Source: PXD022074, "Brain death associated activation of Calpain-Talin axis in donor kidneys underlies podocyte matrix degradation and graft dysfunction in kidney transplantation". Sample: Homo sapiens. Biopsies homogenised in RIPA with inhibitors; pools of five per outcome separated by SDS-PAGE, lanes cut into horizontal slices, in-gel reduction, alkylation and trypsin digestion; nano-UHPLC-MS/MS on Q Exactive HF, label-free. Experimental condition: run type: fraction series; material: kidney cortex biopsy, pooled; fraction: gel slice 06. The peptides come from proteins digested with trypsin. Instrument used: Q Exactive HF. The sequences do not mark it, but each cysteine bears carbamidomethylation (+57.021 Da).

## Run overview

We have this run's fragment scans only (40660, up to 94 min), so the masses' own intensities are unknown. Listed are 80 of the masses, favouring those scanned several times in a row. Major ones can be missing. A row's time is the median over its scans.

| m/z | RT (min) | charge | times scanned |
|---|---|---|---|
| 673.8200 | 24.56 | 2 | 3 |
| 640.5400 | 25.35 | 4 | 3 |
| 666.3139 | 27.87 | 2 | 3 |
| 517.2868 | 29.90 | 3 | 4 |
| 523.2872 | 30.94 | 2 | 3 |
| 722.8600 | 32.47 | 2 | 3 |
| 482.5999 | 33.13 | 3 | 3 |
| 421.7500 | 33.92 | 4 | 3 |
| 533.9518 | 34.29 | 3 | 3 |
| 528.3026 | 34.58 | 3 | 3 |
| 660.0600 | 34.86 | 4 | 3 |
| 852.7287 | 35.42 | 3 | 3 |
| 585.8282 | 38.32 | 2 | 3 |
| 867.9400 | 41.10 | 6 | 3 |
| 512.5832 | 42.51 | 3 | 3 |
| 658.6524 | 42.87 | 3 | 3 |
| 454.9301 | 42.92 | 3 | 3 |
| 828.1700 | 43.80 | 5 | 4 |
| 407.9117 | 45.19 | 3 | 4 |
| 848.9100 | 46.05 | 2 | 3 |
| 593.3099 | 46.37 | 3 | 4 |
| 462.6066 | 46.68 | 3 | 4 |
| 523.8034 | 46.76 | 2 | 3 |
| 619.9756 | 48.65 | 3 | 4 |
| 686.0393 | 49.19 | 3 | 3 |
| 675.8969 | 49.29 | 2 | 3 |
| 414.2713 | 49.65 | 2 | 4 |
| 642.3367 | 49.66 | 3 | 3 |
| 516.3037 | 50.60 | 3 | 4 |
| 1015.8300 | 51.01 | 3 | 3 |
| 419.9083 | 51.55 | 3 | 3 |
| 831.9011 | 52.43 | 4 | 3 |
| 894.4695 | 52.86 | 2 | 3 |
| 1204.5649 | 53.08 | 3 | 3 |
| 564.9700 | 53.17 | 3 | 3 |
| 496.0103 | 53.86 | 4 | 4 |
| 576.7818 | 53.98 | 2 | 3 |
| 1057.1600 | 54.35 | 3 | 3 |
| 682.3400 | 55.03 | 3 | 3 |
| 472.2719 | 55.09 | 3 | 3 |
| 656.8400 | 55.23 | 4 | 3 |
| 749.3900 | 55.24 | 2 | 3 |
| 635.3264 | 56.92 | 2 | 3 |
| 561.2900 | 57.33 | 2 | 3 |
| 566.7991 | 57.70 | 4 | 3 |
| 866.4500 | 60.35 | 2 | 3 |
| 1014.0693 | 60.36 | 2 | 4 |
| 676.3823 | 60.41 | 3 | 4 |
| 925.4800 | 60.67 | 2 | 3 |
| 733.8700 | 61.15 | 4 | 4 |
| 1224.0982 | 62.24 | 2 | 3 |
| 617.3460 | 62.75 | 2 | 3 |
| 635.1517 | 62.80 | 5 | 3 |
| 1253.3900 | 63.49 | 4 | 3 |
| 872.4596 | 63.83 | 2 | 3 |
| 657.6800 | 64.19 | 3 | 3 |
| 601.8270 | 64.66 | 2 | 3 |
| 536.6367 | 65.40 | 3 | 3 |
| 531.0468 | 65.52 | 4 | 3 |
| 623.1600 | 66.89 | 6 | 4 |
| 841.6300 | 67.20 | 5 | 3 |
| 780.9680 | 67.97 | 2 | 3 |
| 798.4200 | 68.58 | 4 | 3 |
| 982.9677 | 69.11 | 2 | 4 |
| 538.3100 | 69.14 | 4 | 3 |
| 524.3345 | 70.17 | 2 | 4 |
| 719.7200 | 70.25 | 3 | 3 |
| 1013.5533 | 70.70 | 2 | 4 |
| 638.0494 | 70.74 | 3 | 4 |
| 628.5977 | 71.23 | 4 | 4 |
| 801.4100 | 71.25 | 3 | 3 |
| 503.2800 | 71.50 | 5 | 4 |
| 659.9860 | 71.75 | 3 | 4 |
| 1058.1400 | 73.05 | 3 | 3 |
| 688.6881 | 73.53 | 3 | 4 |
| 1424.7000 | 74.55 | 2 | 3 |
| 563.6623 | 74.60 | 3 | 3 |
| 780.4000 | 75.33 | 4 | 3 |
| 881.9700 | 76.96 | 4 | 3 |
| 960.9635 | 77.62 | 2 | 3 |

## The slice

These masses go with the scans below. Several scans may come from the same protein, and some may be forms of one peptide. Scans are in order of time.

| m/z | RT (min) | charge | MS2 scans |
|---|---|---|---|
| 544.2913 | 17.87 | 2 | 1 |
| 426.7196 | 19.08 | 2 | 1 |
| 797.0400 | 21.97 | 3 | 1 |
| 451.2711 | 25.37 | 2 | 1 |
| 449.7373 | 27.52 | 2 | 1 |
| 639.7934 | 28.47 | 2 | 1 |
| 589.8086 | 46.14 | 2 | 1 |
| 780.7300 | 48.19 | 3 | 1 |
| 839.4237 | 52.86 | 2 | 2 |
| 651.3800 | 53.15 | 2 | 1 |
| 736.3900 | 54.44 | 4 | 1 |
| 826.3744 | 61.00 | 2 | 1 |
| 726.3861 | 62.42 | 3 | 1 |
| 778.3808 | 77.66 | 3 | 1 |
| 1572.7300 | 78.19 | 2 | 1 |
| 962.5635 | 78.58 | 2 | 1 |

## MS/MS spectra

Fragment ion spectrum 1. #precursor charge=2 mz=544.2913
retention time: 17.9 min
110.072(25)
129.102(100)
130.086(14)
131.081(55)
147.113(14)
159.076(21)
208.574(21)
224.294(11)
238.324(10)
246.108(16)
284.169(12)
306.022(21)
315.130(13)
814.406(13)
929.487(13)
Assignment: SASSLHETKK
ID confidence: 0.70
Protein: Trafficking protein particle complex subunit 8 (TRAPPC8, Q9Y2L5), if the peptide is right
Explained peaks: y1-H2O at 129.102; a2 at 131.081; imm(H) at 110.072; b2 at 159.076; b3 at 246.108; y1 at 147.113; y1-NH3 at 130.086; b4-H2O at 315.130; y8 at 929.487

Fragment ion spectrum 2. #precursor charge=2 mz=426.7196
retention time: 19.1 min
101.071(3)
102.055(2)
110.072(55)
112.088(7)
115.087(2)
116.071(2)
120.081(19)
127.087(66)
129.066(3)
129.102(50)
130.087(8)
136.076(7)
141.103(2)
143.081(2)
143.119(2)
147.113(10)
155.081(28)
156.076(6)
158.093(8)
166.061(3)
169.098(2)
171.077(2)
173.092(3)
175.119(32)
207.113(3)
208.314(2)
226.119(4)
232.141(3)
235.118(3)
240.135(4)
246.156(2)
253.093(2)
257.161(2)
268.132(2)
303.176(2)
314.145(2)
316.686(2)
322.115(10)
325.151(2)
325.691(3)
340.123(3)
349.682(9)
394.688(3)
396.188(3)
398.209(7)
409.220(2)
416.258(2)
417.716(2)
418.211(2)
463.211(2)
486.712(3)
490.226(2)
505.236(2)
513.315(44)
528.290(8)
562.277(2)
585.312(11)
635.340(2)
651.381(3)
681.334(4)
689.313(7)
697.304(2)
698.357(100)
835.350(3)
Assignment: SDHPAVAR
ID confidence: 0.95
Protein: Platelet-derived growth factor receptor alpha (PDGFRA, P16234)
Explained peaks: imm(H) at 110.072; y5 at 513.315; y1 at 175.119; b3-H2O at 322.115; y1-NH3 at 158.093; imm(R-NH3) at 112.088; b3 at 340.123; y6^2+ at 325.691; y4 at 416.258; y5^2+ at 257.161; prec-H2O^2+ at 417.716; y2 at 246.156; prec-NH3^2+ at 418.211

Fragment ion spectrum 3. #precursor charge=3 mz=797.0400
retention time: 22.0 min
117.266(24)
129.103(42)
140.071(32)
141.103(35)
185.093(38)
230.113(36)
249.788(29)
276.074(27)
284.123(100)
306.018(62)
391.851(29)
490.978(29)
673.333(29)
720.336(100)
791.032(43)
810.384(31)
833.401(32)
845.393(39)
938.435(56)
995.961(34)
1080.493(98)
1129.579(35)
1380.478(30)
Assignment: unassigned

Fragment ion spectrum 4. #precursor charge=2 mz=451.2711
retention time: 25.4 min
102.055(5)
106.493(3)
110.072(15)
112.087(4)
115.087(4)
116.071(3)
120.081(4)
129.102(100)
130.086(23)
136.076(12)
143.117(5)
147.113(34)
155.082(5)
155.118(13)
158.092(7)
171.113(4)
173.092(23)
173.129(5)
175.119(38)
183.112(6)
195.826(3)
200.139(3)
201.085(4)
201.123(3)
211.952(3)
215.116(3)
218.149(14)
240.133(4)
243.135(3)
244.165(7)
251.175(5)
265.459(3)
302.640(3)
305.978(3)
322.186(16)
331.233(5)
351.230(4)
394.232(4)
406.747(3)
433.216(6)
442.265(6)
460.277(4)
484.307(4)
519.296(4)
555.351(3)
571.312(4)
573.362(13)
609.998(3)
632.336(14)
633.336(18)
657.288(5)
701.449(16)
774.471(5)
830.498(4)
Assignment: AEKLEIAK
ID confidence: 0.99
Protein: Inositol hexakisphosphate and diphosphoinositol-pentakisphosphate kinase 2 (PPIP5K2, O43314) (or a close relative)
Explained peaks: y1-H2O at 129.102; y1 at 147.113; y1-NH3 at 130.086; a2 at 173.092; y6 at 701.449; y2 at 218.149; y5 at 573.362; b4 at 442.265; imm(E) at 102.055; y3 at 331.233; b2 at 201.085; y4 at 460.277; y6^2+ at 351.230; b5 at 571.312; y7 at 830.498; y5-H2O at 555.351; y2-H2O at 200.139; y7-H2O^2+ at 406.747; y2-NH3 at 201.123

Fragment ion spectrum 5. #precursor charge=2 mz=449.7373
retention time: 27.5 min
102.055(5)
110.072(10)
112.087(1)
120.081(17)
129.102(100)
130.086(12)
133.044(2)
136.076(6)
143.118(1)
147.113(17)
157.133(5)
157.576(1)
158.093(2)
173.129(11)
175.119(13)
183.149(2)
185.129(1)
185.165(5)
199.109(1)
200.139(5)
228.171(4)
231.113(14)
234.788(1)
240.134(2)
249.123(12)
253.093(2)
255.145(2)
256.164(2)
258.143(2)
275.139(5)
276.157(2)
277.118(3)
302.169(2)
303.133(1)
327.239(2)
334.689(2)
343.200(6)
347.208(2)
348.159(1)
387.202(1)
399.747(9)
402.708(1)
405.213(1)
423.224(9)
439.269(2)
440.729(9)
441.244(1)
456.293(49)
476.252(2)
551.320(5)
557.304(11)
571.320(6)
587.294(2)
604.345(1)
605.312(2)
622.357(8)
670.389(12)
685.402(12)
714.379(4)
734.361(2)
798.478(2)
Assignment: EFAKFEK
ID confidence: 0.98
Protein: Integrin beta-1 (ITGB1, P05556)
Explained peaks: y1-H2O at 129.102; imm(F) at 120.081; y1 at 147.113; y1-NH3 at 130.086; a2 at 249.123; y3 at 423.224; prec-H2O^2+ at 440.729; y5 at 622.357; a1 at 102.055; y4 at 551.320; b2 at 277.118; y2-H2O at 258.143; b5-H2O at 605.312; b4 at 476.252; y2 at 276.157; internal FAK at 347.208; b6-H2O at 734.361; y3-H2O at 405.213; y5-H2O at 604.345; b3 at 348.159

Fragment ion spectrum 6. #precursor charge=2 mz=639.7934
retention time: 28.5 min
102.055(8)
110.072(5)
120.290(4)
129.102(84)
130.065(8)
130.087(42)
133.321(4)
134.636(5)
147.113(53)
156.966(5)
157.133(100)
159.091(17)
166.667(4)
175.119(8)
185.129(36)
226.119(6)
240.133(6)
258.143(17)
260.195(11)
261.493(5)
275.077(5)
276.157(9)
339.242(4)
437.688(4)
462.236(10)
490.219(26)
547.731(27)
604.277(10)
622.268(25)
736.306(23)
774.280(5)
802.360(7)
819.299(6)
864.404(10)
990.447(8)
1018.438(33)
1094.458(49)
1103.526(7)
Assignment: ALDDKNCWEK
ID confidence: 0.99
Protein: Coatomer subunit alpha (COPA, P53621)
Explained peaks: a2 at 157.133; y1-H2O at 129.102; y1 at 147.113; y8 at 1094.458; y1-NH3 at 130.087; b2 at 185.129; y8^2+ at 547.731; y7^2+ at 490.219; y4 at 622.268; y5 at 736.306; y2-H2O at 258.143; imm(W) at 159.091; y3 at 462.236; y6 at 864.404; y9^2+ at 604.277; y2 at 276.157; imm(E) at 102.055

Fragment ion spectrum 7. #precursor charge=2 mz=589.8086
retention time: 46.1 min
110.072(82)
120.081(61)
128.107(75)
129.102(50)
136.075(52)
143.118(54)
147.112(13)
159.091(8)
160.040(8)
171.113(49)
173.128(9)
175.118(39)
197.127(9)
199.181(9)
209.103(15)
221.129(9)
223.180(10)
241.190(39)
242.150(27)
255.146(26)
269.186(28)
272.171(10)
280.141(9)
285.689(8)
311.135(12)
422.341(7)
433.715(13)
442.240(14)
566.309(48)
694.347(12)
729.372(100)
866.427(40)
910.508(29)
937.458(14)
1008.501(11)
Assignment: GLAAHYFFPR
ID confidence: 0.99
Protein: AP-3 complex subunit beta-1 (AP3B1, O00203)
Explained peaks: y5 at 729.372; imm(H) at 110.072; imm(F) at 120.081; a2 at 143.118; imm(Y) at 136.075; b2 at 171.113; y4 at 566.309; y6 at 866.427; y1 at 175.118; b3 at 242.150; y2-NH3 at 255.146; internal AH at 209.103; y7 at 937.458; y6^2+ at 433.715; y8 at 1008.501; y2 at 272.171; internal AAH at 280.141

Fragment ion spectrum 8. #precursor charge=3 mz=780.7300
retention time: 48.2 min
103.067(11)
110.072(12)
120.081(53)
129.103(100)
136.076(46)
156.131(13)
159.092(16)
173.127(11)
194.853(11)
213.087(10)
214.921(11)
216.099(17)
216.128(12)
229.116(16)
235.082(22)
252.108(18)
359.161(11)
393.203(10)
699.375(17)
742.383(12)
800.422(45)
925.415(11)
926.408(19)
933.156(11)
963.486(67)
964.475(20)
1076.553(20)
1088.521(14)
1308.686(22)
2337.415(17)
Assignment: VKSGAWDESGVFIYTTSNHIK picked at isotope +1
ID confidence: 0.60
Protein: Coatomer subunit alpha (COPA, P53621), if the peptide is right
Explained peaks: y1-H2O at 129.103; y8 at 963.486; imm(F) at 120.081; imm(Y) at 136.076; y7 at 800.422; y9 at 1076.553; internal NH at 252.108; y6 at 699.375; internal SGA at 216.099; imm(W) at 159.092; b20-NH3^2+ at 1088.521; imm(H) at 110.072

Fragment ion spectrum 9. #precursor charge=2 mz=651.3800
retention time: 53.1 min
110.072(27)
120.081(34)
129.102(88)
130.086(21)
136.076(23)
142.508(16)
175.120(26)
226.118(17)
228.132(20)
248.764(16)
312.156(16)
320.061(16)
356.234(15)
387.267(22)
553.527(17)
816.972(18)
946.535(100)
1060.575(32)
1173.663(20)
Assignment: KLNPSFLDLVR
ID confidence: 0.99
Protein: Solute carrier family 22 member 2 (SLC22A2, O15244)
Explained peaks: y8 at 946.535; imm(F) at 120.081; y9 at 1060.575; y1 at 175.120; y3 at 387.267; internal LN at 228.132; y10 at 1173.663; b3 at 356.234

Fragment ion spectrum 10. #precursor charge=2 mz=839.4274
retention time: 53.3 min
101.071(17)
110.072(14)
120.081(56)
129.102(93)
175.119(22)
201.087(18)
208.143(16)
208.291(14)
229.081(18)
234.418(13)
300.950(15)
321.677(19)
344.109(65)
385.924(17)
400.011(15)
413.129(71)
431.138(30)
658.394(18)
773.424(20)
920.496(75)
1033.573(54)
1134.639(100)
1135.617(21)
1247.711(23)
Assignment: [+42.0106]-DADSITLFDVQQKR
ID confidence: 0.85
Protein: Coatomer subunit alpha (COPA, P53621)
Explained peaks: y9 at 1134.639; y7 at 920.496; b4-H2O at 413.129; b3 at 344.109; imm(F) at 120.081; y8 at 1033.573; b4 at 431.138; y10 at 1247.711; y1 at 175.119; y6 at 773.424; y5 at 658.394; a2 at 201.087; b2 at 229.081; imm(Q) at 101.071

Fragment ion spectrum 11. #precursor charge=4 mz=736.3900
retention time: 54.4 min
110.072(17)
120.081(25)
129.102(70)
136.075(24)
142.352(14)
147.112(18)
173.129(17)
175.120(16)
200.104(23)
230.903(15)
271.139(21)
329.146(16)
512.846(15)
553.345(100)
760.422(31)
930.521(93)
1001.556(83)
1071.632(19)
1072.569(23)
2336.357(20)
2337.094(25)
Assignment: none found

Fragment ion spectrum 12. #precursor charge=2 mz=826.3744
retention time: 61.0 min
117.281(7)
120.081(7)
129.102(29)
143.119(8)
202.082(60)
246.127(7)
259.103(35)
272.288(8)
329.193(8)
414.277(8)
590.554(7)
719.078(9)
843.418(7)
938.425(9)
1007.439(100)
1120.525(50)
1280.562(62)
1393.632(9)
Assignment: SNGLICGGNGVCKCR
ID confidence: 0.85
Protein: Integrin beta-1 (ITGB1, P05556)
Explained peaks: y9 at 1007.439; y11 at 1280.562; b2 at 202.082; b3 at 259.103; y12 at 1393.632

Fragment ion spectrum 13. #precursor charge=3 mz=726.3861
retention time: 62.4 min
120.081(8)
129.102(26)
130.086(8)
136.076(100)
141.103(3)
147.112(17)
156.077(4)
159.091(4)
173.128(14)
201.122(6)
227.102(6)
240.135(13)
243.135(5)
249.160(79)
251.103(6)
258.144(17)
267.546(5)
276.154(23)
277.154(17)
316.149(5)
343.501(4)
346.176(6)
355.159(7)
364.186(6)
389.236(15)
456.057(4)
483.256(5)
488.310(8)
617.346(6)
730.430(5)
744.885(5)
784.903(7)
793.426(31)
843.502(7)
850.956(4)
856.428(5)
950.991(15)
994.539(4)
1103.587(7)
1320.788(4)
Assignment: LYSLDPEQKEMLIEVIEK
ID confidence: 0.99
Protein: AP-3 complex subunit beta-1 (AP3B1, O00203)
Explained peaks: imm(Y) at 136.076; a2 at 249.160; y13^2+ at 793.426; y1-H2O at 129.102; y2 at 276.154; y2-H2O at 258.144; y1 at 147.112; b2 at 277.154; y16^2+ at 950.991; y3 at 389.236; internal SL-CO at 173.128; y1-NH3 at 130.086; y4 at 488.310; y13-NH3^2+ at 784.903; internal PEQ at 355.159; y7 at 843.502; y9 at 1103.587; internal SL at 201.122; b3 at 364.186; internal YS at 251.103; b3-H2O at 346.176; internal PE at 227.102; y5 at 617.346; internal IE at 243.135; y6 at 730.430; internal PEQK at 483.256; internal SLD at 316.149; y14^2+ at 850.956

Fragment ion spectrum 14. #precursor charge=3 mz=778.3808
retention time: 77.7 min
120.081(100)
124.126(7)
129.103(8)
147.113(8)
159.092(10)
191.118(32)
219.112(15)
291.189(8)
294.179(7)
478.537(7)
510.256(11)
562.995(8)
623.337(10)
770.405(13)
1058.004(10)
Assignment: FATGVERQDWMELFIDTFK
ID confidence: 0.90
Protein: Isoform 2C2A of Collagen alpha-2(VI) chain (COL6A2, P12110-2)
Explained peaks: imm(F) at 120.081; a2 at 191.118; b2 at 219.112; y6 at 770.405; y4 at 510.256; imm(W) at 159.092; y17^2+ at 1058.004; y5 at 623.337; y1-H2O at 129.103; y1 at 147.113; y2 at 294.179

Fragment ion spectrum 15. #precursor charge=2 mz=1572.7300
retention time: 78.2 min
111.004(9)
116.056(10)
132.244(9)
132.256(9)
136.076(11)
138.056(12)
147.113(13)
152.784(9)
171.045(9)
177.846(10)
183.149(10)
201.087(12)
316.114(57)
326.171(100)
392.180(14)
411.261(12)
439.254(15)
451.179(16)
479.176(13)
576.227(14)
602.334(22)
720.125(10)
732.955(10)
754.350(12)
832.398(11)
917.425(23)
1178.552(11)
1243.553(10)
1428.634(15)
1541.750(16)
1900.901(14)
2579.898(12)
Assignment: AEDYPIDLYYLMDLSYSMKDDLENVK picked at isotope +1
ID confidence: 0.90
Protein: Integrin beta-1 (ITGB1, P05556)
Explained peaks: internal PID at 326.171; b3 at 316.114; b8 at 917.425; y13 at 1541.750; a4 at 451.179; internal PIDL at 439.254; internal DLY at 392.180; b5 at 576.227; y16 at 1900.901; y1 at 147.113; b4 at 479.176; b2 at 201.087; y7 at 832.398; imm(Y) at 136.076; b10 at 1243.553

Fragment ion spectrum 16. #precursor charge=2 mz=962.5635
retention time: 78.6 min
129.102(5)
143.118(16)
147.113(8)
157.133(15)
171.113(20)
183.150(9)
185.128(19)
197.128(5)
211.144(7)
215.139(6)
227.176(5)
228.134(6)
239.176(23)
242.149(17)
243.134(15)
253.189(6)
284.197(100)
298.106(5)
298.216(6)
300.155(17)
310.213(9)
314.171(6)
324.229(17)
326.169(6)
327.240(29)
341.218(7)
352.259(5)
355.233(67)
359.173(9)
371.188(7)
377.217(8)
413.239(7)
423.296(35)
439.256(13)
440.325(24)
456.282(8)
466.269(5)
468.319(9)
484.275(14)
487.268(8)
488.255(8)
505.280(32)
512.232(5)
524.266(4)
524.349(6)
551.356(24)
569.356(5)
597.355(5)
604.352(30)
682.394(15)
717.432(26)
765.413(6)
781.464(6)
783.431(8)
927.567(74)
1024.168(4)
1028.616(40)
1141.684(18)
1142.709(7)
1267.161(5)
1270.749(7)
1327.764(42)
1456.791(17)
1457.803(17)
Assignment: GLLALEGELTPILVQMVK
ID confidence: 0.99
Protein: Inositol hexakisphosphate and diphosphoinositol-pentakisphosphate kinase 2 (PPIP5K2, O43314) (or a close relative)
Explained peaks: b3 at 284.197; y8 at 927.567; b4 at 355.233; y12 at 1327.764; y9 at 1028.616; internal PILV at 423.296; y4 at 505.280; y5 at 604.352; a4 at 327.240; y6 at 717.432; a5 at 440.325; internal PILVQ at 551.356; b2 at 171.113; internal LA at 185.128; internal PIL at 324.229; internal LEG at 300.155; y13 13C at 1457.803; y13 at 1456.791; a2 at 143.118; internal LA-CO at 157.133; internal LE at 243.134; internal PILVQM at 682.394; b5 at 468.319; internal PI-CO at 183.150; internal VQM at 359.173; y4-NH3 at 488.255; y1 at 147.113; y4-H2O at 487.268; b8 at 783.431; y3 at 377.217; internal PI at 211.144; y11 at 1270.749; internal LVQ at 341.218; internal LT at 215.139; b8-H2O at 765.413; internal VQ at 228.134; internal ALE at 314.171; internal LL at 227.176; y1-H2O at 129.102; internal LT-H2O at 197.128; b6 at 597.355

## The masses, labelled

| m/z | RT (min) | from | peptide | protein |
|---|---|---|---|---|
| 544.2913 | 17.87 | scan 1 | SASSLHETKK (uncertain) | TRAPPC8, if the peptide is right |
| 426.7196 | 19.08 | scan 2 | SDHPAVAR | PDGFRA |
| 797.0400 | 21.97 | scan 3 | unknown | - |
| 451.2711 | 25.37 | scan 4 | AEKLEIAK | PPIP5K2 (or a close relative) |
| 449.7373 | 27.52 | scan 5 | EFAKFEK | ITGB1 |
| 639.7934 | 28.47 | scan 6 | ALDDKNCWEK | COPA |
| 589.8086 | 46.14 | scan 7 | GLAAHYFFPR | AP3B1 |
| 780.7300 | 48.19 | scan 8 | VKSGAWDESGVFIYTTSNHIK picked at isotope +1 (uncertain) | COPA, if the peptide is right |
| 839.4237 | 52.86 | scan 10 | [+42.0106]-DADSITLFDVQQKR | COPA |
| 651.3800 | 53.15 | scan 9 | KLNPSFLDLVR | SLC22A2 |
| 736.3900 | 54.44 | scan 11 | unknown | - |
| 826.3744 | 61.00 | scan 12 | SNGLICGGNGVCKCR | ITGB1 |
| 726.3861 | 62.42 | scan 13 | LYSLDPEQKEMLIEVIEK | AP3B1 |
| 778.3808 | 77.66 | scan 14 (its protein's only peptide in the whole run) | FATGVERQDWMELFIDTFK | COL6A2 (rests on one peptide) |
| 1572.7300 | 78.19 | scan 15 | AEDYPIDLYYLMDLSYSMKDDLENVK picked at isotope +1 | ITGB1 |
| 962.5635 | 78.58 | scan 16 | GLLALEGELTPILVQMVK | PPIP5K2 (or a close relative) |

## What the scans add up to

- Scans 4 and 16: 2 peptides of Inositol hexakisphosphate and diphosphoinositol-pentakisphosphate kinase 2 (PPIP5K2, O43314). These scans cover residues 580-597 and 769-776 of its 1243 residues. Each could also come from a close relative.
- Scans 5, 12 and 15: 3 peptides of Integrin beta-1 (ITGB1, P05556). These scans cover residues 138-163, 563-577 and 762-768 of its 798 residues.
- Scans 6 and 10: 2 peptides of Coatomer subunit alpha (COPA, P53621). These scans cover residues 468-481 and 667-676 of its 1224 residues. Scan 8 may belong here too.
- Scans 7 and 13: 2 peptides of AP-3 complex subunit beta-1 (AP3B1, O00203). These scans cover residues 177-194 and 881-890 of its 1094 residues.